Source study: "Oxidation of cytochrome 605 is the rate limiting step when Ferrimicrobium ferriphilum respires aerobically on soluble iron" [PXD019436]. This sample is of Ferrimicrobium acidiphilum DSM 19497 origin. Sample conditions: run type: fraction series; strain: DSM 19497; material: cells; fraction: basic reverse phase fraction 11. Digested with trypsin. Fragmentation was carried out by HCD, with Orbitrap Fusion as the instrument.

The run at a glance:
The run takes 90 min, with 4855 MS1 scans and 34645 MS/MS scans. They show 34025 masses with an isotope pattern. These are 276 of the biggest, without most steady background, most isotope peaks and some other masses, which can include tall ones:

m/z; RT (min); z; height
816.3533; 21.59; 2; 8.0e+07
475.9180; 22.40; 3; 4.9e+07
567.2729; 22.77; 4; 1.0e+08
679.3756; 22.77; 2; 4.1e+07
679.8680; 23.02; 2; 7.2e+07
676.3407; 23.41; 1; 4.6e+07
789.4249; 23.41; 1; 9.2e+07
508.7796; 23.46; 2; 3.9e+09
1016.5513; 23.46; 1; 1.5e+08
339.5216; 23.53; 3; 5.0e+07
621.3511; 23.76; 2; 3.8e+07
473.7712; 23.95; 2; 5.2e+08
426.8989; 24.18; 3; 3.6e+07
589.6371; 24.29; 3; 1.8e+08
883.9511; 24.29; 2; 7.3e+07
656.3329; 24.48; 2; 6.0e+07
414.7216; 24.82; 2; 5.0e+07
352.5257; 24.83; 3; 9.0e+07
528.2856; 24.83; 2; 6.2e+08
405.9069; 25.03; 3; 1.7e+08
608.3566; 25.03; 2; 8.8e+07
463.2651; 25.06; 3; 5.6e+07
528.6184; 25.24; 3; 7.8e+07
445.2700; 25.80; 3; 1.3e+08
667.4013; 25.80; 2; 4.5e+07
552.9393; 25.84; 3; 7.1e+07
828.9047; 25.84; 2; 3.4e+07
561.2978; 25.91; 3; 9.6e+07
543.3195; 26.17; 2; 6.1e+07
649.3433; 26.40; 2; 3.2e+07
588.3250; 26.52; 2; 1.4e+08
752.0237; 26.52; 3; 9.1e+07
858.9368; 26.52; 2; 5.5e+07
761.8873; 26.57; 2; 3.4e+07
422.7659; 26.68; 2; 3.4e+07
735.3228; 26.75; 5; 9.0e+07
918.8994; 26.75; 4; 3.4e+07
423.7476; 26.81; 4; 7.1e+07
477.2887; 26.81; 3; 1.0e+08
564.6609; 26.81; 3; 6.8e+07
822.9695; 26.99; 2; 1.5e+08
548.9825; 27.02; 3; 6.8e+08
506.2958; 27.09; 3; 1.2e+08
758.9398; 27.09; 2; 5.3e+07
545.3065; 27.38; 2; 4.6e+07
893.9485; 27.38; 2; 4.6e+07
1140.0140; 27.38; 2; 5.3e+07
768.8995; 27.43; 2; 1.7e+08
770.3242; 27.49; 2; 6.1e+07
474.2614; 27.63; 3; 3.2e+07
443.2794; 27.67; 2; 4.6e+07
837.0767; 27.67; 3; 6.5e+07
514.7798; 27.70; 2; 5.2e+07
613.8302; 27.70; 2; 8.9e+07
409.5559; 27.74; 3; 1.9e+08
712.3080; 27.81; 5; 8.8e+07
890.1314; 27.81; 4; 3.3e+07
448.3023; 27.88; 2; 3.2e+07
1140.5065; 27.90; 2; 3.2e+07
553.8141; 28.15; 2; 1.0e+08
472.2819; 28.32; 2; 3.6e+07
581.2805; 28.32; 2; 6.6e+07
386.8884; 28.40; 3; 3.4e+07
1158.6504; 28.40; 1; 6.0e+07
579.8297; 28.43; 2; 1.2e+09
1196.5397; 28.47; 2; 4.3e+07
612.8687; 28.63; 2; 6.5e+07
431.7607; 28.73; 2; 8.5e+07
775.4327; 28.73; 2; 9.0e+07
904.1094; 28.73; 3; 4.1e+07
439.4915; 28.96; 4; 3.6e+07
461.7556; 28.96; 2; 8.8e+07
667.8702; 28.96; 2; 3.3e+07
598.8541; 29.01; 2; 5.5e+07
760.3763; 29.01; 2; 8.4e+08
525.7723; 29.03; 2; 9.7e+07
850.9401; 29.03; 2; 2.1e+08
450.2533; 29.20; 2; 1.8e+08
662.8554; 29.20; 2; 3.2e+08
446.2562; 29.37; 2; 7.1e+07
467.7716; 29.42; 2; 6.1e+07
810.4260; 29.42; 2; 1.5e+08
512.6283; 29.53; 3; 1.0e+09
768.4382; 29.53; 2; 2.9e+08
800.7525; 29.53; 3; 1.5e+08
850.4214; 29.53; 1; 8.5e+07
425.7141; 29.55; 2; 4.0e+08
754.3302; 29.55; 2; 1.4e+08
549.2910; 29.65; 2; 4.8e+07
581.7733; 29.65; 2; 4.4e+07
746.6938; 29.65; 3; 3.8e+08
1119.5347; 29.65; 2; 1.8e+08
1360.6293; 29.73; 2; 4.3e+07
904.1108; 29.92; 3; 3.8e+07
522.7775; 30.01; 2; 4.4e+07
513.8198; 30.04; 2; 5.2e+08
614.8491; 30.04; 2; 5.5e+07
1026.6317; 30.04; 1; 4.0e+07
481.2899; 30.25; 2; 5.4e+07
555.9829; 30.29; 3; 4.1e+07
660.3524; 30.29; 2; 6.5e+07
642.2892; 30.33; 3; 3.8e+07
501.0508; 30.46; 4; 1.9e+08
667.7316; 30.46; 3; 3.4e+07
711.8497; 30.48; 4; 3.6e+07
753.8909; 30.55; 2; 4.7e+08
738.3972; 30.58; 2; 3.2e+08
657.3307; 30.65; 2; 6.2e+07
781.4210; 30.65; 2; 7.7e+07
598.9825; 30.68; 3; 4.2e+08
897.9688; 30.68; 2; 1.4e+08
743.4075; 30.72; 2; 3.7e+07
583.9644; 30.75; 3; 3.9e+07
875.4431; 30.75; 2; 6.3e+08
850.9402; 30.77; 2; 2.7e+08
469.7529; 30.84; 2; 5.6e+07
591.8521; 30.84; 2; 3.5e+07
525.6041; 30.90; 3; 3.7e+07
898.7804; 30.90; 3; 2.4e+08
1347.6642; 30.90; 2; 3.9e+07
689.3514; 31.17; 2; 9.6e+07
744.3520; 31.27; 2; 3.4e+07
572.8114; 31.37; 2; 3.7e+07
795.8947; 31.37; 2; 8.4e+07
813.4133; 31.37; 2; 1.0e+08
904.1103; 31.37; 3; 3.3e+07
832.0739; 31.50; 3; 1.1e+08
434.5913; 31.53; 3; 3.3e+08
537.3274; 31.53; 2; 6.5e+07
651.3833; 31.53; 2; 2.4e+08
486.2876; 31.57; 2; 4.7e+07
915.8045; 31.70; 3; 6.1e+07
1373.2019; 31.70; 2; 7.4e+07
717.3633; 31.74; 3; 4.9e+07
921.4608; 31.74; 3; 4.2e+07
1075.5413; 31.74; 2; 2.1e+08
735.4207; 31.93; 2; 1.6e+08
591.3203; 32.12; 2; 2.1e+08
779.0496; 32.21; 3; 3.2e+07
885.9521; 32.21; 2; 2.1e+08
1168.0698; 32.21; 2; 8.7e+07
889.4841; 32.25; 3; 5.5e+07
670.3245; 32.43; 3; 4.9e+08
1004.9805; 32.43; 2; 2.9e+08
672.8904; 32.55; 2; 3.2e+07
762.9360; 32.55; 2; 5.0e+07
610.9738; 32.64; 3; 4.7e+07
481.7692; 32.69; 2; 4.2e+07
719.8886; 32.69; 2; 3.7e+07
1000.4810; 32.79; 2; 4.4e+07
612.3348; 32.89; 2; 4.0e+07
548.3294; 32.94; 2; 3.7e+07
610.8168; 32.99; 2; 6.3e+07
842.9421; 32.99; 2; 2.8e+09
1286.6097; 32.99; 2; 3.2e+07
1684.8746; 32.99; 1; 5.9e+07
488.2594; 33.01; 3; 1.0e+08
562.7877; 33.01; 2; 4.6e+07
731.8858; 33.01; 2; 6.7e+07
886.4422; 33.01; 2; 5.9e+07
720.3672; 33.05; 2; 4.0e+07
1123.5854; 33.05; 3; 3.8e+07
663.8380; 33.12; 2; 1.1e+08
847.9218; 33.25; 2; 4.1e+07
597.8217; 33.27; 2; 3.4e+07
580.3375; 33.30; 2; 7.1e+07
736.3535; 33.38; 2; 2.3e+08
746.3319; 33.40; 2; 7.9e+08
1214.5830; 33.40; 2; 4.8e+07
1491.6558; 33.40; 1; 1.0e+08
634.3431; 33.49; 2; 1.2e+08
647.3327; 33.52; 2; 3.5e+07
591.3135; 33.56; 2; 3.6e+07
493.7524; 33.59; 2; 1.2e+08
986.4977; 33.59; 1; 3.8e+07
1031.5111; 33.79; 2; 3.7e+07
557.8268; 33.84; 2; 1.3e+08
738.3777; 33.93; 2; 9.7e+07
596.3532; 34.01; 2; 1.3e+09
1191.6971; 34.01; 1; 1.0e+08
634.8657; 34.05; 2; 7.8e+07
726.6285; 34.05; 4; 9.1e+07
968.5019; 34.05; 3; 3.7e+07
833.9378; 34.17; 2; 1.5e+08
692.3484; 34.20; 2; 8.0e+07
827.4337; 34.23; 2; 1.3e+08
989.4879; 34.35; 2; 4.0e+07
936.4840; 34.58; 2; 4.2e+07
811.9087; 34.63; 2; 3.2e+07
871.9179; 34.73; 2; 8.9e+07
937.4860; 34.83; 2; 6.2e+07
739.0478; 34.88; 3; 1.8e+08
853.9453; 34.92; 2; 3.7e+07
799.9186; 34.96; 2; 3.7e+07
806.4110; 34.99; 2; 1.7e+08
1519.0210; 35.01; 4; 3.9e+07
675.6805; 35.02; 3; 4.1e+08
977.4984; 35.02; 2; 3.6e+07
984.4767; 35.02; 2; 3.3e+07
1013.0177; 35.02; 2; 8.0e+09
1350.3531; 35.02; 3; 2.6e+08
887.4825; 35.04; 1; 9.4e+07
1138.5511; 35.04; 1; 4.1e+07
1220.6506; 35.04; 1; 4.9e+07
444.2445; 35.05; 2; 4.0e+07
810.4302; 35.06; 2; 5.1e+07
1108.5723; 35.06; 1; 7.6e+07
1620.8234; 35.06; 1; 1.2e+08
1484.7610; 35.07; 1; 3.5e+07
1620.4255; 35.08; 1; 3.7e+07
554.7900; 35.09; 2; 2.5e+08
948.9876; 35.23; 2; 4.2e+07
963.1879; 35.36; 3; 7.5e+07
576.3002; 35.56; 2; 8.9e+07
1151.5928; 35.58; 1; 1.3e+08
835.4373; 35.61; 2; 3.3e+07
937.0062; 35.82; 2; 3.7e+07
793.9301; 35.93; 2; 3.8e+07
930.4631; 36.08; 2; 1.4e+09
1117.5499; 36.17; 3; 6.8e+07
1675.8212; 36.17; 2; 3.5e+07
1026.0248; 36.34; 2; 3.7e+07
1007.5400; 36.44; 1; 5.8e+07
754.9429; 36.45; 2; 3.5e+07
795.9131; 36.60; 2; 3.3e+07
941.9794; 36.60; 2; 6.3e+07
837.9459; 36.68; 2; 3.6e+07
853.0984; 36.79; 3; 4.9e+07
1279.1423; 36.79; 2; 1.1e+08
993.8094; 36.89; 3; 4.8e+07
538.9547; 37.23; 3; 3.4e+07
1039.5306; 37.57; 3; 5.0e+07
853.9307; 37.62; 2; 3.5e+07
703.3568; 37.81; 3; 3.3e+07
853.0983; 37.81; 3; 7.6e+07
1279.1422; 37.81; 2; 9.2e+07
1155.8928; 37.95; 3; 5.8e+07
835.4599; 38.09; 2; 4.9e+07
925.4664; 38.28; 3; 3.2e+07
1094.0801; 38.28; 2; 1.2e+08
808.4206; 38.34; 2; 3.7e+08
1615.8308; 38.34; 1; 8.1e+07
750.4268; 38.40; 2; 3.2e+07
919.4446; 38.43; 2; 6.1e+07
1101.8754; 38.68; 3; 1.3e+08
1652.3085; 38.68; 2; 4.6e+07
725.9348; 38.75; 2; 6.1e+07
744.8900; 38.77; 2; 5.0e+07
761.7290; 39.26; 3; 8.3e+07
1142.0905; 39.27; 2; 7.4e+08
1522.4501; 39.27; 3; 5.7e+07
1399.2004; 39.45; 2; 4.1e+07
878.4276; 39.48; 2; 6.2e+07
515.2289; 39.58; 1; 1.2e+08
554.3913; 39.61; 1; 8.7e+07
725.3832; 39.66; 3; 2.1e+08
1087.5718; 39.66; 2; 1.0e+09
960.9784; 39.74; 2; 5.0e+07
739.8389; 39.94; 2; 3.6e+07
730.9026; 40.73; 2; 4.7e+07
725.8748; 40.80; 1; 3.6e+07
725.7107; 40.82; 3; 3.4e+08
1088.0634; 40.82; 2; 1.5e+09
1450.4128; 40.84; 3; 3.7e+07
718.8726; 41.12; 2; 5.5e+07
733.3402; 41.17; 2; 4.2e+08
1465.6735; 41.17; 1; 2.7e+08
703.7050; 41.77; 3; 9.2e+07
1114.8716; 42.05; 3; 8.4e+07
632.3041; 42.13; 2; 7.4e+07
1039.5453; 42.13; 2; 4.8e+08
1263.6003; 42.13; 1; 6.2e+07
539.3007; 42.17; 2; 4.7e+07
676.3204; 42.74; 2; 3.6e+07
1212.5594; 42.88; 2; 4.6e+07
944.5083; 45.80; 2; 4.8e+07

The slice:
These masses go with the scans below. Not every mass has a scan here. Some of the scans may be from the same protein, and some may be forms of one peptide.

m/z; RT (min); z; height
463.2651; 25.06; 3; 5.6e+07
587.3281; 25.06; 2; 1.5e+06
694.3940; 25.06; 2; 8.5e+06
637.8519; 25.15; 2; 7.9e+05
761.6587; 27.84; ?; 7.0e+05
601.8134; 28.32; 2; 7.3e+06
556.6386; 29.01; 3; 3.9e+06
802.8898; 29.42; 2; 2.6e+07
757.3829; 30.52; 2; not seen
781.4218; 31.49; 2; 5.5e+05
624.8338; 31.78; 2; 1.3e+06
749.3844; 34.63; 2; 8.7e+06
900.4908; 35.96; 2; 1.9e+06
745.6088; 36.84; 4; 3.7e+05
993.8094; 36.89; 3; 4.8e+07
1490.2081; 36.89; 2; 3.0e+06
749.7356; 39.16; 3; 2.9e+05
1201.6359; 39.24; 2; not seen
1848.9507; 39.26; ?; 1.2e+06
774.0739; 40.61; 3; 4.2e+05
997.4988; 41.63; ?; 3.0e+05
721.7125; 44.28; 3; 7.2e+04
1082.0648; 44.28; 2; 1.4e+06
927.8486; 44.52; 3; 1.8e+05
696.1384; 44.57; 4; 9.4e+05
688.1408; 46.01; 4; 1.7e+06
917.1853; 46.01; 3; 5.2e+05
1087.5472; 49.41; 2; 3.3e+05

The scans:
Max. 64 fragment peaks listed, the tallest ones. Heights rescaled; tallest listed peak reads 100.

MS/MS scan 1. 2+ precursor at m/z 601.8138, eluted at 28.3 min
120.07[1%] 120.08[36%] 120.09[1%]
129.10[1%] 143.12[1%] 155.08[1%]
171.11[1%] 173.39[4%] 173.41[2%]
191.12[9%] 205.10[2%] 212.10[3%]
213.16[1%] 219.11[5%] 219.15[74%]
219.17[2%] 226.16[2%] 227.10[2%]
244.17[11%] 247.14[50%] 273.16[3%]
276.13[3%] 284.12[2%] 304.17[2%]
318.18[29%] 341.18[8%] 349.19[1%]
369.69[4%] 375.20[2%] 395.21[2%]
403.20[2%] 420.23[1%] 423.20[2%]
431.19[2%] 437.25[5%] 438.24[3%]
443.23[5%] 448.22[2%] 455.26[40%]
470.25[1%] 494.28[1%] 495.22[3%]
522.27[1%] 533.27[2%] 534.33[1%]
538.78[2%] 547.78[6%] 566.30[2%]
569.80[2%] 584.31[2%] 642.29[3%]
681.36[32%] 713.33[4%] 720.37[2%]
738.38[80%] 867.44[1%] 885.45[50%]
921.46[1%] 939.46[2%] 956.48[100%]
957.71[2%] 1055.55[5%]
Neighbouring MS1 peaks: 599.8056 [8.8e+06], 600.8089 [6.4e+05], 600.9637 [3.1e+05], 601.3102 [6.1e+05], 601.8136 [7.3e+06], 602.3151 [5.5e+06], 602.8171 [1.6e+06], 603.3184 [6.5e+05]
Proposed sequence: FVAFGPEPNPK
Certainty: firm
Alternative assignments: -
Peak assignments: 956.48 = y_9, 738.38 = y_7, 219.15 = a_2, 885.45 = y_8, 247.14 = b_2, 455.26 = y_4, 120.08 = immonium F, 681.36 = y_6, 318.18 = b_3, 244.17 = y_2, 191.12 = internal AF-CO, 341.18 = y_6++, 437.25 = y_4-H2O, 443.23 = y_8++, 219.11 = internal AF, 1055.55 = y_10, 369.69 = y_7++, 438.24 = y_4-NH3, 212.10 = internal PN, 276.13 = internal AFG, 720.37 = y_7-H2O, 431.19 = internal FGPE, 584.31 = y_5, 375.20 = internal VAFG, 939.46 = y_9-NH3, 284.12 = internal GPE, 226.16 = y_2-H2O, 205.10 = internal FG, 227.10 = internal PE, 566.30 = y_5-H2O, 494.28 = a_5, 155.08 = internal GP, 143.12 = internal VA-CO, 171.11 = internal VA, 129.10 = y_1-H2O, 867.44 = y_8-H2O, 522.27 = b_5

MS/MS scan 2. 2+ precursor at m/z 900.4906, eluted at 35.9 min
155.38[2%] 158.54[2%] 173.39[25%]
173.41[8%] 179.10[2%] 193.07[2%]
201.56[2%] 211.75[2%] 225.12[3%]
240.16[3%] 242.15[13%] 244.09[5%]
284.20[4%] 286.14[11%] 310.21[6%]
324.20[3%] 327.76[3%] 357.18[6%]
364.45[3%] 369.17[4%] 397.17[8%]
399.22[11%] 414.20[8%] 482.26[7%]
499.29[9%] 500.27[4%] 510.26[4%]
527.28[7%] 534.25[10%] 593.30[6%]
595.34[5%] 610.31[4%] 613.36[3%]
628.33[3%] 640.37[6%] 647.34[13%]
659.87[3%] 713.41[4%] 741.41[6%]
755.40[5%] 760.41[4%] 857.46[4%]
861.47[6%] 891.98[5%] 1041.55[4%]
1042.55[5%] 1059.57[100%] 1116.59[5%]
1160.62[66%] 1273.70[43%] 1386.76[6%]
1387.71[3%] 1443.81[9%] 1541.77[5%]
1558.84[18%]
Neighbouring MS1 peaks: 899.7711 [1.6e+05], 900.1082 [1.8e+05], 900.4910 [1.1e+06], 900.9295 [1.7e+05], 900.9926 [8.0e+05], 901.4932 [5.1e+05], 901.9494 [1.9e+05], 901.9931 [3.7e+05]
Proposed sequence: LQDGLLTPTTIINDTGK
Certainty: firm
Alternative assignments: -
Peak assignments: 1059.57 = y_10, 1160.62 = y_11, 1273.70 = y_12, 1558.84 = y_15, 647.34 = y_6, 242.15 = b_2, 286.14 = internal DGL, 399.22 = internal DGLL, 534.25 = y_5, 499.29 = a_5, 1443.81 = y_14, 397.17 = b_4-NH3, 414.20 = b_4, 527.28 = b_5, 861.47 = y_8, 640.37 = b_6, 741.41 = b_7, 357.18 = b_3, 891.98 = precursor-NH3++, 244.09 = internal QD, 1042.55 = y_10-NH3, 510.26 = b_5-NH3, 760.41 = y_7, 284.20 = internal GLL, 1041.55 = y_10-H2O, 225.12 = b_2-NH3

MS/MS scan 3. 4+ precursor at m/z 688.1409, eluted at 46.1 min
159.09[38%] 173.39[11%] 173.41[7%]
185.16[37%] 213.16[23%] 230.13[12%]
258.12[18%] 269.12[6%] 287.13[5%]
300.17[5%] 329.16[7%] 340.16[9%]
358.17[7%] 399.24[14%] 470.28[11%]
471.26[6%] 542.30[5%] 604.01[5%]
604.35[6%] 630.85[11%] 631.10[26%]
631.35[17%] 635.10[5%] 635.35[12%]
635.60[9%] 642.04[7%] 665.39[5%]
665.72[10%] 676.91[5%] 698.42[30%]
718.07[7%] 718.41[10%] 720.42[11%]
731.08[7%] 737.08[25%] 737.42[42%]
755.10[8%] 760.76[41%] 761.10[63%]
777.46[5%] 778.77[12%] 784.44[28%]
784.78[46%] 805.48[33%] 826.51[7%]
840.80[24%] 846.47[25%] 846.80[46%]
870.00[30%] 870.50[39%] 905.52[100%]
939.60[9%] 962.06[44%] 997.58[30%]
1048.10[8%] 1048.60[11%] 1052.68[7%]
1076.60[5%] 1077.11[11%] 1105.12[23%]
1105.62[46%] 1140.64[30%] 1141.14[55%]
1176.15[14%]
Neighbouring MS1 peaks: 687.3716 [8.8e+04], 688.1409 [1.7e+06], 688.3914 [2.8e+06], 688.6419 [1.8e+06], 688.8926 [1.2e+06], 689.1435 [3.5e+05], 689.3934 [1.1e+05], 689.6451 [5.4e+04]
Proposed sequence: VLWAAGGTAIAEGISHYILKPLIAER
Certainty: firm
Alternative assignments: -
Peak assignments: 905.52 = y_16++, 761.10 = y_22+++ iso1, 1141.14 = y_22++ iso1, 846.80 = y_24+++ iso1, 1105.62 = y_21++ iso1, 784.78 = y_23+++ iso1, 962.06 = y_17++, 737.42 = y_21+++ iso1, 760.76 = y_22+++, 870.50 = y_15++ iso1, 159.09 = immonium W, 185.16 = a_2, 805.48 = y_14++, 1140.64 = y_22++, 870.00 = y_15++, 997.58 = y_18++, 698.42 = y_6, 784.44 = y_23+++, 846.47 = y_24+++, 737.08 = y_21+++, 213.16 = b_2, 1105.12 = y_21++, 258.12 = internal WA, 399.24 = b_3, 1176.15 = y_23++, 230.13 = internal WA-CO, 635.35 = y_24++++ iso1, 1048.60 = y_19++ iso1, 470.28 = b_4, 720.42 = y_12++, 718.41 = y_20+++ iso1, 665.72 = y_18+++ iso1, 939.60 = y_8, 635.60 = y_24++++ iso2, 1048.10 = y_19++, 358.17 = y_3-NH3, 329.16 = internal WAA, 826.51 = y_7, 718.07 = y_20+++, 1052.68 = y_9, 604.35 = y_16+++ iso1, 300.17 = internal LW, 287.13 = y_2-NH3, 676.91 = y_11++, 665.39 = y_18+++, 635.10 = y_24++++, 604.01 = y_16+++

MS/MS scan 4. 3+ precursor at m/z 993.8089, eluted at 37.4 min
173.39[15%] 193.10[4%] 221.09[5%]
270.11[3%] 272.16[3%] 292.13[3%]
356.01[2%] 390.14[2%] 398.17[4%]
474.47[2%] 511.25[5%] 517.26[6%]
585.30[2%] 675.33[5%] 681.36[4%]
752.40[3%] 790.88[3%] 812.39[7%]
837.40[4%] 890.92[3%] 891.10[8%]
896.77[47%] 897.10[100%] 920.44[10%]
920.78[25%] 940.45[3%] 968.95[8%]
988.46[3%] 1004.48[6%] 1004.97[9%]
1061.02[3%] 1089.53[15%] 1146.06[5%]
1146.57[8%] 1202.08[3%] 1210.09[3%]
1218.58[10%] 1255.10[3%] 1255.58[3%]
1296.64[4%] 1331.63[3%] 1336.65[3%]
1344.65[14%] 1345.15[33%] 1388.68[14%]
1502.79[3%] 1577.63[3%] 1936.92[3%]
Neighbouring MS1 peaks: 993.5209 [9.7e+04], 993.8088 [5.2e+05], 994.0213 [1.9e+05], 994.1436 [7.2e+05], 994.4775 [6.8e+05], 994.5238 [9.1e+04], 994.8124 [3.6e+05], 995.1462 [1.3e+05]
Proposed sequence: GYAPGDQIGLAGVEASYQNYLHGTPGSEK
Certainty: firm
Alternative assignments: -
Peak assignments: 897.10 = y_26+++ iso1, 896.77 = y_26+++, 1345.15 = y_26++ iso1, 920.78 = y_27+++ iso1, 1089.53 = y_21++, 1344.65 = y_26++, 920.44 = y_27+++, 968.95 = y_18++, 812.39 = y_8, 517.26 = y_5, 1004.48 = y_19++, 221.09 = b_2, 675.33 = y_7, 1146.06 = y_22++, 511.25 = internal PGDQI, 398.17 = internal PGDQ, 193.10 = a_2, 890.92 = y_16++, 292.13 = b_3, 790.88 = y_14++, 940.45 = y_17++, 1936.92 = y_18, 1061.02 = y_20++, 1210.09 = y_23++, 270.11 = internal PGD

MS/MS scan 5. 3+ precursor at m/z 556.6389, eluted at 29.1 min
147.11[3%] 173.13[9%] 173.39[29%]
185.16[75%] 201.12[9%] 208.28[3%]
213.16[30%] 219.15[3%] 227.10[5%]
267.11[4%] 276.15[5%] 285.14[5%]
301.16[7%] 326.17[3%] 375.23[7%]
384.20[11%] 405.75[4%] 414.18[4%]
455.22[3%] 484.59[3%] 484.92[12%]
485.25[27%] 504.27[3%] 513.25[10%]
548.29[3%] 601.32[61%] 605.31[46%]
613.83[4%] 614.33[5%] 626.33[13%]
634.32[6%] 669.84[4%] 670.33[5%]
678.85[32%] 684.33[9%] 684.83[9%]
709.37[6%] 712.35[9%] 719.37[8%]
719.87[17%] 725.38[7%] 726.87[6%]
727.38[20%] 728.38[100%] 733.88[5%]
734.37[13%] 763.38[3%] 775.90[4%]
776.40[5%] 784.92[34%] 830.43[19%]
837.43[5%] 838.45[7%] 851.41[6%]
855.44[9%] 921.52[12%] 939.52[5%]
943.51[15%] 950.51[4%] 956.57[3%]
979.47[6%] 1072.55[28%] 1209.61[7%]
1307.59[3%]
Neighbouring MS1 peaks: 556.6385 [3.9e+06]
Proposed sequence: VIVFHELTQPEVEK
Certainty: firm
Alternative assignments: -
Peak assignments: 728.38 = y_12++, 185.16 = a_2, 601.32 = y_5, 605.31 = y_10++, 784.92 = y_13++, 678.85 = y_11++, 213.16 = b_2, 1072.55 = y_9, 830.43 = y_7, 719.87 = y_12-NH3++, 943.51 = y_8, 921.52 = b_8-H2O, 384.20 = internal VFH, 513.25 = internal VFHE, 712.35 = y_6-NH3, 719.37 = y_12-H2O++, 301.16 = y_5++, 1209.61 = y_10, 375.23 = y_3, 276.15 = y_2, 227.10 = internal PE, 776.40 = y_13-NH3++, 670.33 = y_11-NH3++, 285.14 = internal FH, 939.52 = b_8, 267.11 = internal HE, 414.18 = internal FHE, 669.84 = y_11-H2O++, 147.11 = y_1, 504.27 = y_4, 455.22 = internal PEVE, 326.17 = internal PEV

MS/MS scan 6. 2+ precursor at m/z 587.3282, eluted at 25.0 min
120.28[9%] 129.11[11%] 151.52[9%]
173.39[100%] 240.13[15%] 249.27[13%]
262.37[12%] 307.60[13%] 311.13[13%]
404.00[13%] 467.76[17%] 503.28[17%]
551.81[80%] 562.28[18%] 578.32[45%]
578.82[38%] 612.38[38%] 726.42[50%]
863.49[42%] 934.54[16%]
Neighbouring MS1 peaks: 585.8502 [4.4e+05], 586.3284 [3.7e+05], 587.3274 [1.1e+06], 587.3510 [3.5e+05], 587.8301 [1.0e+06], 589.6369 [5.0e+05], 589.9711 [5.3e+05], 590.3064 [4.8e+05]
Proposed sequence: APAAHNPLLNR
Certainty: firm
Alternative assignments: -
Peak assignments: 551.81 = y_10++, 726.42 = y_6, 578.32 = precursor-H2O++, 863.49 = y_7, 612.38 = y_5, 578.82 = precursor-NH3++, 562.28 = b_6, 503.28 = y_9++, 467.76 = y_8++, 934.54 = y_8, 240.13 = b_3, 129.11 = immonium R

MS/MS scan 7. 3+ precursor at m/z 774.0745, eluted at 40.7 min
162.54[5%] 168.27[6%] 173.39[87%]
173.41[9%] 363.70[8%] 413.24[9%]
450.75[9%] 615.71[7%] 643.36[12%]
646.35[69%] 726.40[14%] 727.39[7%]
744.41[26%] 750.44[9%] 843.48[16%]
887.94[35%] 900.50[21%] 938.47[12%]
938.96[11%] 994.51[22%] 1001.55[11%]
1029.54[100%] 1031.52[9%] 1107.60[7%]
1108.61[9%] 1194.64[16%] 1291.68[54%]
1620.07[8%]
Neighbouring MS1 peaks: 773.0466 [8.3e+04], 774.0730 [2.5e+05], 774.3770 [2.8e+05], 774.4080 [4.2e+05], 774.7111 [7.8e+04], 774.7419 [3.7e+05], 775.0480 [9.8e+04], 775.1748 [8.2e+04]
Proposed sequence: RFQ[+0.9840]PITVGEPSIEDTFEILK
Certainty: good
Alternative assignments: -
Peak assignments: 1029.54 = b_9, 646.35 = y_11++, 1291.68 = y_11, 744.41 = b_6, 994.51 = y_8, 900.50 = b_8, 1194.64 = y_10, 843.48 = b_7, 726.40 = b_6-H2O, 643.36 = b_5, 1001.55 = a_9, 1108.61 = y_9 iso1, 750.44 = y_6, 450.75 = b_8++, 413.24 = b_7-H2O++, 363.70 = b_6-H2O++, 727.39 = b_6-NH3, 1107.60 = y_9

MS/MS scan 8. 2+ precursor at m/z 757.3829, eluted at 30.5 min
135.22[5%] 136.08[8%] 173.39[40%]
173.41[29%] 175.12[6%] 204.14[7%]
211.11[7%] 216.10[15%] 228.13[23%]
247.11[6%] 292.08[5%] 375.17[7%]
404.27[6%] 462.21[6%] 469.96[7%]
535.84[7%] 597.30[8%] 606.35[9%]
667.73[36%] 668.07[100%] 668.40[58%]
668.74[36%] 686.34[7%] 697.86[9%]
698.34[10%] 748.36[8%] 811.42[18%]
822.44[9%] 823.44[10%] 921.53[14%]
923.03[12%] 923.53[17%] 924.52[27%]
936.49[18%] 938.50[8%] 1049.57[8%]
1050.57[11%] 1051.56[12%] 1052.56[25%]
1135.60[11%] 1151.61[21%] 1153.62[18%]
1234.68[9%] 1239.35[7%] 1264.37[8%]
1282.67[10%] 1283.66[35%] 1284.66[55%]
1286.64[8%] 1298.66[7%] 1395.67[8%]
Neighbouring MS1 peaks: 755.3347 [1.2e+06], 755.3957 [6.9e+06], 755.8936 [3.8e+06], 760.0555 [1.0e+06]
Proposed sequence: SQVM[+15.9949]QILTTYEGK
Certainty: firm
Alternative assignments: -
Peak assignments: 924.52 = y_8, 1052.56 = y_9, 811.42 = y_7, 216.10 = b_2, 1135.60 = y_10-CH4SO, 698.34 = y_6, 1234.68 = y_11-CH4SO, 597.30 = y_5, 136.08 = immonium Y, 1298.66 = y_11, 204.14 = y_2, 462.21 = b_4

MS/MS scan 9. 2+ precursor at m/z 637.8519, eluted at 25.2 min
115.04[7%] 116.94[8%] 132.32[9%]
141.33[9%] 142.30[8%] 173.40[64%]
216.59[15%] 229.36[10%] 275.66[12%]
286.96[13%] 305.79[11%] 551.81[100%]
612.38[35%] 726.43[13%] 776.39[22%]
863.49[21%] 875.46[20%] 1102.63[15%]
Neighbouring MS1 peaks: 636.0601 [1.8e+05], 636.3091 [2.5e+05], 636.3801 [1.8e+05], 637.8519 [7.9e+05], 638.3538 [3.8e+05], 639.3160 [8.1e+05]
Relative to scan 6, the neutral mass is about 101.05 Da heavier. Shared peaks include that scan's y_5, y_6, y_7 and y_10++.
Proposed sequence: TAPAAHNPLLNR
Certainty: good
Alternative assignments: -
Peak assignments: 551.81 = y_10++, 612.38 = y_5, 863.49 = y_7, 1102.63 = y_10, 726.43 = y_6

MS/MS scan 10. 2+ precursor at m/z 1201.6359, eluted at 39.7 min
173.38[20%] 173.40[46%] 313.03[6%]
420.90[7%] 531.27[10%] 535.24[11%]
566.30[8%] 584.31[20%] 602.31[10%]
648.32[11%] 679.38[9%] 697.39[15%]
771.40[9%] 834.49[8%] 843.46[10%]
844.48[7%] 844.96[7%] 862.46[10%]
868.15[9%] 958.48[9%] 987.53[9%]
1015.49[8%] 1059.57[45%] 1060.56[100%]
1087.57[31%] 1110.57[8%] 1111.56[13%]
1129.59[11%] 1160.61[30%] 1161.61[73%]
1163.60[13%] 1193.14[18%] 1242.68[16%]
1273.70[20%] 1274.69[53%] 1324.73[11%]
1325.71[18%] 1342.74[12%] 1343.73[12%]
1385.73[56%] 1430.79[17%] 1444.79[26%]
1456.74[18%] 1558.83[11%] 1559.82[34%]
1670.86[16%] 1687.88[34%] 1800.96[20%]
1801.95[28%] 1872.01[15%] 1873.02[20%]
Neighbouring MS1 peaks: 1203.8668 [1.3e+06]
Proposed sequence: LATSSAALQDGLLTPTTIIN[+0.9840]DTGK
Certainty: good
Alternative assignments: -
Peak assignments: 1060.56 = y_10, 1161.61 = y_11, 1274.69 = y_12, 1687.88 = y_16, 1559.82 = y_15, 1801.95 = y_17 iso1, 1444.79 = y_14, 1800.96 = y_17, 584.31 = b_7-H2O, 1873.02 = y_18 iso1, 1193.14 = precursor-NH3++, 1325.71 = b_14-NH3, 1670.86 = y_16-NH3, 697.39 = b_8-H2O, 1872.01 = y_18, 1111.56 = b_12-NH3, 1342.74 = b_14, 1324.73 = b_14-H2O, 648.32 = y_6, 535.24 = y_5, 531.27 = b_6, 843.46 = b_9, 862.46 = y_8, 602.31 = b_7, 958.48 = b_10, 771.40 = y_15-H2O++, 1110.57 = b_12-H2O, 1015.49 = b_11

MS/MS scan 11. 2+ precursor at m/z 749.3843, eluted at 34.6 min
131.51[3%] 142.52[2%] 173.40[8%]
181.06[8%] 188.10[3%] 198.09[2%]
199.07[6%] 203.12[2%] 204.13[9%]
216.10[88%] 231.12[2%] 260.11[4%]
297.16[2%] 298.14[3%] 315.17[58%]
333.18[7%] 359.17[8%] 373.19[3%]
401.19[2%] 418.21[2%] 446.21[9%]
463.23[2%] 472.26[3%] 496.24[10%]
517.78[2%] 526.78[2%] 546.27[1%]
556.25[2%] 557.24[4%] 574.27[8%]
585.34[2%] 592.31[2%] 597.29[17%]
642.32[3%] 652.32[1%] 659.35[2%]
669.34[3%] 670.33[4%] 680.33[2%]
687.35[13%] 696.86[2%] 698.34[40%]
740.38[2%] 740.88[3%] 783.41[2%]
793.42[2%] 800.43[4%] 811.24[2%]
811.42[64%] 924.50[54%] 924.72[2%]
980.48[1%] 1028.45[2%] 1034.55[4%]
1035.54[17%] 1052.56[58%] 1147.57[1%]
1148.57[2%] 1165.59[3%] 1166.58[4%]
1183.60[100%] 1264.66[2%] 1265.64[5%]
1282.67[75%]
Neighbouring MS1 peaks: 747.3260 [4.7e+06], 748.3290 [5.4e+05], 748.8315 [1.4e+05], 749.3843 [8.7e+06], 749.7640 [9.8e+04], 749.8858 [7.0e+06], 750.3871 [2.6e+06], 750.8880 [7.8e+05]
Against scan 8, this peptide measures about 16.00 Da lighter. Recurring here: that scan's b_2, y_2, y_5, y_6, y_7, y_8 and y_9. Moved by the same mass: that scan's b_4 to 446.21, y_11 to 1282.67.
Proposed sequence: SQVMQILTTYEGK
Certainty: firm
Alternative assignments: -
Peak assignments: 1183.60 = y_10, 216.10 = b_2, 1282.67 = y_11, 811.42 = y_7, 1052.56 = y_9, 315.17 = b_3, 924.50 = y_8, 698.34 = y_6, 597.29 = y_5, 1035.54 = y_9-NH3, 687.35 = b_6, 496.24 = y_4, 204.13 = y_2, 446.21 = b_4, 574.27 = b_5, 359.17 = internal QVM, 333.18 = y_3, 199.07 = b_2-NH3, 1265.64 = y_11-NH3, 670.33 = b_6-NH3, 557.24 = b_5-NH3, 1034.55 = y_9-H2O, 1166.58 = y_10-NH3, 800.43 = b_7, 260.11 = internal MQ, 373.19 = internal MQI, 1165.59 = b_10, 669.34 = b_6-H2O, 298.14 = b_3-NH3, 740.88 = precursor-NH3++, 472.26 = internal VMQI, 188.10 = a_2, 231.12 = internal VM, 203.12 = internal VM-CO, 696.86 = y_12-H2O++, 1148.57 = b_10-NH3, 592.31 = y_10++, 680.33 = y_6-H2O, 418.21 = a_4, 517.78 = y_9-H2O++, 740.38 = precursor-H2O++, 526.78 = y_9++, 198.09 = b_2-H2O, 783.41 = b_7-NH3, 297.16 = b_3-H2O, 1264.66 = y_11-H2O, 556.25 = b_5-H2O, 793.42 = y_7-H2O, 546.27 = a_5, 1147.57 = b_10-H2O

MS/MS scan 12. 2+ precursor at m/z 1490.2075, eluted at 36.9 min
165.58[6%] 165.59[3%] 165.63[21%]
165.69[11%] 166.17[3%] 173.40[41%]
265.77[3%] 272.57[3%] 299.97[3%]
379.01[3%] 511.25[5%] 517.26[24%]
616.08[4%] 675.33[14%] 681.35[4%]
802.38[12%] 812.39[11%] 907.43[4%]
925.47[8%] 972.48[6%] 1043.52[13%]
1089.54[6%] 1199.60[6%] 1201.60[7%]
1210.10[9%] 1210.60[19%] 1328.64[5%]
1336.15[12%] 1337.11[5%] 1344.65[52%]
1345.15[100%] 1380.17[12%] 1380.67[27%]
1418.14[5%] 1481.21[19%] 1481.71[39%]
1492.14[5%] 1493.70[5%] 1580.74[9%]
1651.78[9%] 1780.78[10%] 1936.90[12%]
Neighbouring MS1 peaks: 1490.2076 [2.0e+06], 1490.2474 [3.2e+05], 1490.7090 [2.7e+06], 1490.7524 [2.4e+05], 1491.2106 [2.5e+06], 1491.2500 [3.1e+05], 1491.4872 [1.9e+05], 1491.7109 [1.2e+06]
Same neutral mass as scan 4, in a different charge state and at about the same time. Shared peaks include that scan's y_5, y_7, y_8, y_18, y_21++, y_23++ and y_26++.
Proposed sequence: GYAPGDQIGLAGVEASYQNYLHGTPGSEK
Certainty: firm
Alternative assignments: -
Peak assignments: 1345.15 = y_26++ iso1, 1344.65 = y_26++, 1481.71 = precursor-NH3++, 1380.67 = y_27++ iso1, 517.26 = y_5, 1481.21 = precursor-H2O++, 1210.60 = y_23++ iso1, 675.33 = y_7, 1043.52 = b_11, 802.38 = b_8, 1936.90 = y_18, 1380.17 = y_27++, 1336.15 = y_26-NH3++, 812.39 = y_8, 1651.78 = y_15, 1210.10 = y_23++, 1580.74 = y_14, 925.47 = y_9, 1201.60 = y_23-NH3++, 1089.54 = y_21++, 972.48 = b_10, 1199.60 = b_13, 511.25 = internal PGDQI, 1493.70 = y_13, 1328.64 = b_14

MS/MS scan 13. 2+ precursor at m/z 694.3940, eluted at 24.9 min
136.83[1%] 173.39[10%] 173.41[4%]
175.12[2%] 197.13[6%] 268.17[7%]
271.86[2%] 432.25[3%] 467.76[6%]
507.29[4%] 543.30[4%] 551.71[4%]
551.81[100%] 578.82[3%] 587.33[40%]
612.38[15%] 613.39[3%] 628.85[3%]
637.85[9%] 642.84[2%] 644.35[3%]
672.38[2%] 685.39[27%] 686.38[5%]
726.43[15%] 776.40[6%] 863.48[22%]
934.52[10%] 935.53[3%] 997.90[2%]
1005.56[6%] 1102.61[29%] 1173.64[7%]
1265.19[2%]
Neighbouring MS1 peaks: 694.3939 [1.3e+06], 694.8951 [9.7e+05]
Relative to scan 9, this peptide measures about 113.08 Da heavier. The peaks in common include that scan's y_5, y_6, y_7, y_10 and y_10++.
Proposed sequence: LTAPAAHNPLLNR
Certainty: firm
Alternative assignments: -
Peak assignments: 551.81 = y_10++, 587.33 = y_11++, 1102.61 = y_10, 685.39 = precursor-H2O++, 863.48 = y_7, 612.38 = y_5, 726.43 = y_6, 934.52 = y_8, 637.85 = y_12++, 268.17 = b_3-H2O, 1173.64 = y_11, 197.13 = b_2-H2O, 467.76 = y_8++, 776.40 = b_8, 1005.56 = y_9, 507.29 = b_6-H2O, 543.30 = y_10-NH3++, 432.25 = y_7++, 628.85 = y_12-H2O++, 578.82 = y_11-NH3++, 644.35 = b_7-H2O, 175.12 = y_1

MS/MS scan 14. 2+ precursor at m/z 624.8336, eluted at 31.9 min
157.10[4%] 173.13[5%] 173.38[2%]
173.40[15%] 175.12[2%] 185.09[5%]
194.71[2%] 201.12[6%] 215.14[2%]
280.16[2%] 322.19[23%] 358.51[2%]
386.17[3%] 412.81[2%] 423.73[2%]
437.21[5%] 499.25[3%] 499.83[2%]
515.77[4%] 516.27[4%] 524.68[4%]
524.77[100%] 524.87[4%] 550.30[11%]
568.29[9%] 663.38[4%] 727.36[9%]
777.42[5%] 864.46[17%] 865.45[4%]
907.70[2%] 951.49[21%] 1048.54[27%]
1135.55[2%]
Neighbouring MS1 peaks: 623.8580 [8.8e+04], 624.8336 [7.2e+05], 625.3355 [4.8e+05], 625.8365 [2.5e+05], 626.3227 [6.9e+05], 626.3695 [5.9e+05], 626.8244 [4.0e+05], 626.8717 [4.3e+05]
Proposed sequence: LSPSSNIIDFR
Certainty: firm
Alternative assignments: -
Peak assignments: 524.77 = y_9++, 1048.54 = y_9, 322.19 = y_2, 951.49 = y_8, 864.46 = y_7, 550.30 = y_4, 568.29 = y_10++, 201.12 = b_2, 777.42 = y_6, 173.13 = a_2, 185.09 = internal SP, 437.21 = y_3, 515.77 = y_9-H2O++, 663.38 = y_5, 157.10 = internal SP-CO, 516.27 = y_9-NH3++, 386.17 = internal PSSN, 499.25 = internal PSSNI, 280.16 = b_3-H2O, 423.73 = y_7-H2O++, 175.12 = y_1

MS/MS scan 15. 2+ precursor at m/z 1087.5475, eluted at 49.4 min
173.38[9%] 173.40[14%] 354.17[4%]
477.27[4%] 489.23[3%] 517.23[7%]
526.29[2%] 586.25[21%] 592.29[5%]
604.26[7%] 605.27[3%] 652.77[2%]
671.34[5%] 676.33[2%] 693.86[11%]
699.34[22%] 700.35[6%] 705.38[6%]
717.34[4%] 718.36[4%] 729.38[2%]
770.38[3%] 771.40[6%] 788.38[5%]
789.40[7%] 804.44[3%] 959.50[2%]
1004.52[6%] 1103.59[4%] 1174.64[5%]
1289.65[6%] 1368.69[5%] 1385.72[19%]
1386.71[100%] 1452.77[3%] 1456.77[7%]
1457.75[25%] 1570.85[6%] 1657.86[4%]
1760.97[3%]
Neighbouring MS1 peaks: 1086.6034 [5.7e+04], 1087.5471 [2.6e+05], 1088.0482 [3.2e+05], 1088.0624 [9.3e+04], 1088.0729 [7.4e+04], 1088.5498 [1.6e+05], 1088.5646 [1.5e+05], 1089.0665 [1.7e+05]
Proposed sequence: no reliable match

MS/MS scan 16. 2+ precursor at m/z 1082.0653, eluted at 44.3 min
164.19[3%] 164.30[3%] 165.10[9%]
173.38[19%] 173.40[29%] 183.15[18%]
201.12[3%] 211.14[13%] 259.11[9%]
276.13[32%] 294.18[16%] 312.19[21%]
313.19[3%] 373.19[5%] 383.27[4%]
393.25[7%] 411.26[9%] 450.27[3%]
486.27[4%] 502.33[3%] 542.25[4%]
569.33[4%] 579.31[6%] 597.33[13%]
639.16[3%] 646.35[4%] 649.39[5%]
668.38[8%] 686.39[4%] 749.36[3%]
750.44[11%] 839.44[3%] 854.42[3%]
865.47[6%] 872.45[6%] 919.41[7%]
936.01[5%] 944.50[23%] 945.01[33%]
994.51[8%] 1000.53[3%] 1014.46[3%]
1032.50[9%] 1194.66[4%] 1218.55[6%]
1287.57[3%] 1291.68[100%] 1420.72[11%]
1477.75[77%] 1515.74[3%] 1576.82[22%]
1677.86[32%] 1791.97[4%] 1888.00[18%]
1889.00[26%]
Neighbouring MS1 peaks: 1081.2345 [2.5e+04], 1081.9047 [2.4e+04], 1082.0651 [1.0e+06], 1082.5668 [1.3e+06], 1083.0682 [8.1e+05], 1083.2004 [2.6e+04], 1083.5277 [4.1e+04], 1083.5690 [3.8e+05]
Compared with scan 7, the neutral mass is about 157.09 Da lighter. Shared peaks include scan 7's y_6, y_8, y_11 and y_11++. Shifted by that mass: scan 7's b_5 to 486.27 (b_4 here), b_7 to 686.39 (b_6 here), b_9 to 872.45 (b_8 here).
Proposed sequence: FQPITVGEPSIEDTFEILK
Certainty: firm
Alternative assignments: -
Peak assignments: 1291.68 = y_11, 1477.75 = y_13, 945.01 = y_17++ iso1, 1677.86 = y_15, 276.13 = b_2, 1889.00 = y_17 iso1, 944.50 = y_17++, 1576.82 = y_14, 312.19 = internal PIT, 183.15 = internal PI-CO, 1888.00 = y_17, 294.18 = internal PIT-H2O, 597.33 = internal PITVGE, 211.14 = internal PI, 750.44 = y_6, 1420.72 = y_12, 411.26 = internal PITV, 259.11 = b_2-NH3, 994.51 = y_8, 668.38 = b_6-H2O, 865.47 = y_7, 872.45 = b_8, 649.39 = y_5, 373.19 = b_3, 646.35 = y_11++, 542.25 = internal PSIED, 686.39 = b_6, 486.27 = b_4, 502.33 = y_4, 839.44 = y_15++, 201.12 = internal TV

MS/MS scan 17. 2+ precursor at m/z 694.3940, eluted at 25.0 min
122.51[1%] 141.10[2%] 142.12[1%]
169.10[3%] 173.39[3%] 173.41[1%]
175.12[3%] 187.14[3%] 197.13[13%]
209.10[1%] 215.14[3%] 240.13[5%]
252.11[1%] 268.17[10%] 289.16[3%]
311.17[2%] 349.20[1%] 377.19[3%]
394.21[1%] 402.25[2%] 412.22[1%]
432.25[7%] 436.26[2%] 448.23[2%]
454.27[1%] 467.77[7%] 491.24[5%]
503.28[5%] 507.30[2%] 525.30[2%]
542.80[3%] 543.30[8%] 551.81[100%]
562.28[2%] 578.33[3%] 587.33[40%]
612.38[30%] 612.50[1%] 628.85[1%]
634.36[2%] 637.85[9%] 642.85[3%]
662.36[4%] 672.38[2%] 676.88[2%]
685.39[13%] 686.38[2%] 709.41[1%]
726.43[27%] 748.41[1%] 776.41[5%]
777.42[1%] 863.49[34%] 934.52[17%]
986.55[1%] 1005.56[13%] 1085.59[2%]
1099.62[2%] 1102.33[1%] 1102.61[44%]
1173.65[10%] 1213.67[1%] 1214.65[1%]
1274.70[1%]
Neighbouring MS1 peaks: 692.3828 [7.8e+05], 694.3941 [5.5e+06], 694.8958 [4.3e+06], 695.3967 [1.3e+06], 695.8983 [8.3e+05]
Same precursor as scan 13 and at about the same time. Shared peaks include scan 13's y_8, y_8++, y_9, y_10, y_10++, y_11, y_11++ and y_12++.
Proposed sequence: LTAPAAHNPLLNR
Certainty: firm
Alternative assignments: -
Peak assignments: 551.81 = y_10++, 1102.61 = y_10, 587.33 = y_11++, 863.49 = y_7, 612.38 = y_5, 726.43 = y_6, 934.52 = y_8, 685.39 = precursor-H2O++, 1005.56 = y_9, 197.13 = b_2-H2O, 1173.65 = y_11, 268.17 = b_3-H2O, 637.85 = y_12++, 543.30 = y_10-NH3++, 432.25 = y_7++, 467.77 = y_8++, 776.41 = b_8, 491.24 = internal PAAHN, 503.28 = y_9++, 240.13 = internal APA, 662.36 = b_7, 215.14 = b_2, 377.19 = internal PAAH, 187.14 = a_2, 289.16 = y_2, 175.12 = y_1, 169.10 = internal AP, 1085.59 = y_10-NH3, 507.30 = b_6-H2O, 436.26 = b_5-H2O, 1099.62 = b_11, 402.25 = y_3, 525.30 = b_6, 141.10 = internal AP-CO, 311.17 = internal APAA, 748.41 = a_8, 454.27 = b_5, 252.11 = internal HN, 628.85 = y_12-H2O++, 209.10 = internal AH, 1274.70 = y_12, 986.55 = b_10, 1213.67 = b_12

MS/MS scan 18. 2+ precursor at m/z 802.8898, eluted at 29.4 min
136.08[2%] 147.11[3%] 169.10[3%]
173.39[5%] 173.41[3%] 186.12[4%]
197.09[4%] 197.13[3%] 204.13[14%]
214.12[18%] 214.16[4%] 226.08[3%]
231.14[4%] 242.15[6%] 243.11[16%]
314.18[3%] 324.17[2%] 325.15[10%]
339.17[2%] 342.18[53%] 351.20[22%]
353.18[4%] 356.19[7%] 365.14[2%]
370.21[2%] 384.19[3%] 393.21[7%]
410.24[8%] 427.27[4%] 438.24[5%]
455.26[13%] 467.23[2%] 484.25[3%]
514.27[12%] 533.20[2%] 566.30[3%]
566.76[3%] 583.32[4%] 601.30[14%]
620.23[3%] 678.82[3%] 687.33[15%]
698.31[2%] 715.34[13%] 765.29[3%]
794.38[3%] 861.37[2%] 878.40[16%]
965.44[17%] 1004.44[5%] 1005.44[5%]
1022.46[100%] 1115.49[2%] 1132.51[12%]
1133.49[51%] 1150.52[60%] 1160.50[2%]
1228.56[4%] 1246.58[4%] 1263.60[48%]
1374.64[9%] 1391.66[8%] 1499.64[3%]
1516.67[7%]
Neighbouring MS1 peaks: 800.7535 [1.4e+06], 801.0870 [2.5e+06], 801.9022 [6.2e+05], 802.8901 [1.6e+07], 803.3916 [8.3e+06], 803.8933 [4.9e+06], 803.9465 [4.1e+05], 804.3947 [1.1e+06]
Proposed sequence: VNQLQGSYNSYFGK
Certainty: firm
Alternative assignments: -
Peak assignments: 1022.46 = y_9, 1150.52 = y_10, 342.18 = b_3, 1133.49 = y_10-NH3, 1263.60 = y_11, 351.20 = y_3, 214.12 = b_2, 965.44 = y_8, 878.40 = y_7, 243.11 = internal NQ, 687.33 = y_12-H2O++, 204.13 = y_2, 601.30 = y_5, 715.34 = y_6, 455.26 = b_4, 1132.51 = y_10-H2O, 514.27 = y_4, 325.15 = b_3-NH3, 1374.64 = y_12-NH3, 1391.66 = y_12, 356.19 = internal NQL, 242.15 = internal QL, 1004.44 = y_9-H2O, 1005.44 = y_9-NH3, 438.24 = b_4-NH3, 214.16 = internal QL-CO, 427.27 = a_4, 197.09 = b_2-NH3, 1246.58 = y_11-NH3, 186.12 = a_2, 583.32 = b_5, 566.30 = b_5-NH3, 314.18 = a_3, 147.11 = y_1, 794.38 = precursor-NH3++, 566.76 = y_10-H2O++, 484.25 = internal NQLQ, 698.31 = y_6-NH3, 136.08 = immonium Y, 324.17 = b_3-H2O, 365.14 = internal SYN, 861.37 = y_7-NH3, 370.21 = internal QLQ

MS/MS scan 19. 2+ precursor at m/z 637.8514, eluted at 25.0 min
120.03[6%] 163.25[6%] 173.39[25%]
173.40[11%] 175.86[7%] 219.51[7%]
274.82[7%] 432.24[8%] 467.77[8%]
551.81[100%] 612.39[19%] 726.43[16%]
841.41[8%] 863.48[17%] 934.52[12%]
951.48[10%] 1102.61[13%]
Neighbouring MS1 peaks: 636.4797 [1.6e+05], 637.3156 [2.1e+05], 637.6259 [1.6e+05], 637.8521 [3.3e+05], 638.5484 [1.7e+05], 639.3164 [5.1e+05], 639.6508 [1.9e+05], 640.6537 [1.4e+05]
The same precursor as scan 9 and at about the same time. The peaks in common include scan 9's y_5, y_6, y_7, y_10 and y_10++.
Proposed sequence: TAPAAHNPLLNR
Certainty: good
Alternative assignments: -
Peak assignments: 551.81 = y_10++, 612.39 = y_5, 863.48 = y_7, 726.43 = y_6, 1102.61 = y_10, 934.52 = y_8, 467.77 = y_8++, 432.24 = y_7++

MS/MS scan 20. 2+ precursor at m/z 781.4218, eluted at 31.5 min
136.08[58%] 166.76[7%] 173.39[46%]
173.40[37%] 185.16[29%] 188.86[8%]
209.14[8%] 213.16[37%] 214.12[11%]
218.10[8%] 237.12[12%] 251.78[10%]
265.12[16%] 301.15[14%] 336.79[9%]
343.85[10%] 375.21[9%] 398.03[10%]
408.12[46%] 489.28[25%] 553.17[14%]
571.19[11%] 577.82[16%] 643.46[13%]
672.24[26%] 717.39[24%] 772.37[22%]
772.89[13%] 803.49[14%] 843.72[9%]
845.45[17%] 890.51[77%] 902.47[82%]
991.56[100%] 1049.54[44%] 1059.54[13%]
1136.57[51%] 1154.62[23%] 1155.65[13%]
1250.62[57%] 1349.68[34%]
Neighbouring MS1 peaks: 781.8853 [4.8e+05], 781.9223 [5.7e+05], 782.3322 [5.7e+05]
Proposed sequence: LVVNSFGQEVGVASR
Certainty: firm
Alternative assignments: -
Peak assignments: 902.47 = y_9, 1250.62 = y_12, 1136.57 = y_11, 1049.54 = y_10, 213.16 = b_2, 1349.68 = y_13, 185.16 = a_2, 489.28 = y_5, 717.39 = b_7, 845.45 = b_8, 301.15 = internal VNS

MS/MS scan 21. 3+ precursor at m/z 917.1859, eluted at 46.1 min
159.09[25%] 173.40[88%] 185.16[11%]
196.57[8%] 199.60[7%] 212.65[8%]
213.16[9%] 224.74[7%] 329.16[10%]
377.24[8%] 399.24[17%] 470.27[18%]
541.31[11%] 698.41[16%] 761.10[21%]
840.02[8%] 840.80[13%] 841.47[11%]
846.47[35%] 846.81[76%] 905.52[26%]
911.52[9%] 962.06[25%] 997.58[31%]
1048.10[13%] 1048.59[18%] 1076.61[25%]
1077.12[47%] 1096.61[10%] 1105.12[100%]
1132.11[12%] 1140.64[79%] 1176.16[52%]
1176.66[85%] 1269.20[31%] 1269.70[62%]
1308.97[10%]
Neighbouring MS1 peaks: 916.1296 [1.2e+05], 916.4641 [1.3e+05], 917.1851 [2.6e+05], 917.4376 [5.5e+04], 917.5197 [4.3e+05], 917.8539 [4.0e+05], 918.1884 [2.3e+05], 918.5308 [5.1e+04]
Same neutral mass as scan 3, at another charge and at about the same time. The peaks in common include that scan's y_16++, y_17++, y_18++, y_19++, y_21++, y_22++, y_23++ and y_24+++.
Proposed sequence: VLWAAGGTAIAEGISHYILKPLIAER
Certainty: good
Alternative assignments: -
Peak assignments: 1105.12 = y_21++, 1176.66 = y_23++ iso1, 1140.64 = y_22++, 846.81 = y_24+++ iso1, 1269.70 = y_24++ iso1, 1176.16 = y_23++, 1077.12 = y_20++ iso1, 846.47 = y_24+++, 997.58 = y_18++, 1269.20 = y_24++, 905.52 = y_16++, 159.09 = immonium W, 1076.61 = y_20++, 962.06 = y_17++, 470.27 = b_4, 1048.59 = y_19++ iso1, 399.24 = b_3, 698.41 = y_6, 1048.10 = y_19++, 1132.11 = y_22-NH3++, 185.16 = a_2, 541.31 = b_5, 329.16 = internal WAA, 1096.61 = y_21-NH3++, 213.16 = b_2, 911.52 = precursor-NH3+++

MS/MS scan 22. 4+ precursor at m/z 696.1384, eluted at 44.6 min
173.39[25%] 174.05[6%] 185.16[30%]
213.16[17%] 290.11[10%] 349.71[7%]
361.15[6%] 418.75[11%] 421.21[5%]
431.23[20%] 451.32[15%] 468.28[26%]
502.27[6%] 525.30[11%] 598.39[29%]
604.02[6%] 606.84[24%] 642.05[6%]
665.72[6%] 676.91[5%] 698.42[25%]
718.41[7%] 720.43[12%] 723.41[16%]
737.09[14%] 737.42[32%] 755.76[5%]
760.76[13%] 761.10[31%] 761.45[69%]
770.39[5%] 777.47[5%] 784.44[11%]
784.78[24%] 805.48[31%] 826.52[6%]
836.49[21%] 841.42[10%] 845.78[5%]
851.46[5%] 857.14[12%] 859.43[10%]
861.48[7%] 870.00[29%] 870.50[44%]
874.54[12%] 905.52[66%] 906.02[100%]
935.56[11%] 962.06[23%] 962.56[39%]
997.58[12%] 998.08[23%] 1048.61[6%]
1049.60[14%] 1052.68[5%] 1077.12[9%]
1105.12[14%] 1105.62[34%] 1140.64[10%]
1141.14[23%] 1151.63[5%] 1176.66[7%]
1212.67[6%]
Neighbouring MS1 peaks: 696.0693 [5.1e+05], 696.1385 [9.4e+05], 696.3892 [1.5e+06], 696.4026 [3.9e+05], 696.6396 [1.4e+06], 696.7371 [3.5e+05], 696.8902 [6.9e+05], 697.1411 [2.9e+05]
Relative to scan 21, this peptide measures about 31.99 Da heavier. The peaks in common include scan 21's b_2, y_6, y_16++, y_17++, y_18++, y_21++ and y_22++. Shifted by that mass, divided by the ion's charge: scan 21's b_3 to 431.23, b_4 to 502.27, y_24+++ to 857.14.
Proposed sequence: VLW[+31.9898]AAGGTAIAEGISHYILKPLIAER
Certainty: good
Alternative assignments: -
Peak assignments: 906.02 = y_16++ iso1, 905.52 = y_16++, 870.50 = y_15++ iso1, 962.56 = y_17++ iso1, 1105.62 = y_21++ iso1, 737.42 = y_21+++ iso1, 805.48 = y_14++, 761.10 = y_22+++ iso1, 185.16 = a_2, 870.00 = y_15++, 698.42 = y_6, 784.78 = y_23+++ iso1, 998.08 = y_18++ iso1, 1141.14 = y_22++ iso1, 962.06 = y_17++, 431.23 = b_3, 213.16 = b_2, 1105.12 = y_21++, 737.09 = y_21+++, 760.76 = y_22+++, 997.58 = y_18++, 720.43 = y_12++, 857.14 = y_24+++, 784.44 = y_23+++, 859.43 = b_9, 1140.64 = y_22++, 841.42 = b_9-H2O, 349.71 = y_6++, 861.48 = y_15-NH3++, 361.15 = internal W[+31.9898]AA, 604.02 = y_16+++, 826.52 = y_7, 502.27 = b_4, 770.39 = b_8-H2O, 1052.68 = y_9, 676.91 = y_11++

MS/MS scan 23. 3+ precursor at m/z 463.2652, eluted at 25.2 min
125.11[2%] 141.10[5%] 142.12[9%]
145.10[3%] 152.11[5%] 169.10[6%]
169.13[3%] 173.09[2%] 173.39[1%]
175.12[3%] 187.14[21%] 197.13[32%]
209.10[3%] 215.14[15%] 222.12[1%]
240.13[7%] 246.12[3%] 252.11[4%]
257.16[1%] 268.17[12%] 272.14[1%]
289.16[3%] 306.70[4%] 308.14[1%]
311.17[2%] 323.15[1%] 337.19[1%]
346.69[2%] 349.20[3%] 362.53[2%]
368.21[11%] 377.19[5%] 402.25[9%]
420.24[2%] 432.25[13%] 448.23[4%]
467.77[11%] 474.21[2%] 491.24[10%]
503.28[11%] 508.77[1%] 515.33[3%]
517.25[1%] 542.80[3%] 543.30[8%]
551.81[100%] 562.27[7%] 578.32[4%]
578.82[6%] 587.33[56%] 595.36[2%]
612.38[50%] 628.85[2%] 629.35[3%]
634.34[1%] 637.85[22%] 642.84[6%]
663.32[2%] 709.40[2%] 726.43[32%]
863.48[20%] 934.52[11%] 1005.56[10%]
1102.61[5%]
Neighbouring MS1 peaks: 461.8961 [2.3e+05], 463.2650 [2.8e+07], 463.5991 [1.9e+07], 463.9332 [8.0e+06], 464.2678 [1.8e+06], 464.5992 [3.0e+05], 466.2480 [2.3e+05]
Same neutral mass as scan 13, at another charge and at about the same time. Recurring here: that scan's y_7++, y_8, y_8++, y_9, y_10, y_10++, y_11++ and y_12++.
Proposed sequence: LTAPAAHNPLLNR
Certainty: firm
Alternative assignments: -
Peak assignments: 551.81 = y_10++, 587.33 = y_11++, 612.38 = y_5, 726.43 = y_6, 197.13 = b_2-H2O, 637.85 = y_12++, 187.14 = a_2, 863.48 = y_7, 215.14 = b_2, 432.25 = y_7++, 268.17 = b_3-H2O, 467.77 = y_8++, 503.28 = y_9++, 934.52 = y_8, 368.21 = y_10+++, 1005.56 = y_9, 491.24 = internal PAAHN, 402.25 = y_3, 543.30 = y_10-NH3++, 240.13 = internal APA, 169.10 = internal AP, 578.82 = y_11-NH3++, 377.19 = internal PAAH, 1102.61 = y_10, 141.10 = internal AP-CO, 306.70 = y_5++, 252.11 = internal HN, 289.16 = y_2, 209.10 = internal AH, 145.10 = internal TA-CO, 629.35 = y_12-NH3++, 175.12 = y_1, 515.33 = y_4, 311.17 = internal APAA, 628.85 = y_12-H2O++, 709.40 = y_6-NH3, 173.09 = internal TA, 595.36 = y_5-NH3, 323.15 = internal AHN, 272.14 = y_2-NH3

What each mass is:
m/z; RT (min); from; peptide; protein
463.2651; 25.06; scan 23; LTAPAAHNPLLNR; pbpB1
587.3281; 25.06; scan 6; APAAHNPLLNR; pbpB1
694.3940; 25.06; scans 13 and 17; LTAPAAHNPLLNR; pbpB1
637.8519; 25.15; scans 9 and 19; TAPAAHNPLLNR; pbpB1
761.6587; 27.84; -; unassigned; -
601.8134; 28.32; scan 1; FVAFGPEPNPK; pbpB1
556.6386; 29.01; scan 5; VIVFHELTQPEVEK; clpC1
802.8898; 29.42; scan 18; VNQLQGSYNSYFGK; pbpB1
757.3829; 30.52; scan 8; SQVM[+15.9949]QILTTYEGK; clpC1
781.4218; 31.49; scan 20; LVVNSFGQEVGVASR; pbpB1
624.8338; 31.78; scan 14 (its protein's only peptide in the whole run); LSPSSNIIDFR; cobL (rests on one peptide)
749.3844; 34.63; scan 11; SQVMQILTTYEGK; clpC1
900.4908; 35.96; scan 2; LQDGLLTPTTIINDTGK; pbpB1
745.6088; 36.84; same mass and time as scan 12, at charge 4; GYAPGDQIGLAGVEASYQNYLHGTPGSEK; pbpB1
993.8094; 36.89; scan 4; GYAPGDQIGLAGVEASYQNYLHGTPGSEK; pbpB1
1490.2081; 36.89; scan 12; GYAPGDQIGLAGVEASYQNYLHGTPGSEK; pbpB1
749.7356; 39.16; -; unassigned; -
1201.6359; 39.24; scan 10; LATSSAALQDGLLTPTTIIN[+0.9840]DTGK; pbpB1
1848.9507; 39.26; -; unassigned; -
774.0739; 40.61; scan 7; RFQ[+0.9840]PITVGEPSIEDTFEILK; clpC1
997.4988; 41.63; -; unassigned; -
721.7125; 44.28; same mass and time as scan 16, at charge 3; FQPITVGEPSIEDTFEILK; clpC1
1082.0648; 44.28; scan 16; FQPITVGEPSIEDTFEILK; clpC1
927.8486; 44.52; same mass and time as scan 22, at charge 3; VLW[+31.9898]AAGGTAIAEGISHYILKPLIAER; bcrC
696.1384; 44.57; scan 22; VLW[+31.9898]AAGGTAIAEGISHYILKPLIAER; bcrC
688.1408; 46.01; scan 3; VLWAAGGTAIAEGISHYILKPLIAER; bcrC
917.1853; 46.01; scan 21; VLWAAGGTAIAEGISHYILKPLIAER; bcrC
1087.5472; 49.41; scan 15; unassigned; -

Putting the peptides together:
- Scans 1, 2, 4, 6, 9, 10, 12, 13, 17, 18, 19, 20 and 23: 9 peptides of Penicillin-binding protein PbpB (pbpB1, A0A0D8FXR8). These scans cover residues 186-229, 258-271, 316-328, 342-365 and 589-599 of its 691 residues.
- Scans 5, 7, 8, 11 and 16: 4 peptides of ATP-dependent Clp protease ATP-binding subunit ClpC1 (clpC1, A0A0D8FUM5). These scans cover residues 149-161, 353-372 and 727-740 of its 842 residues.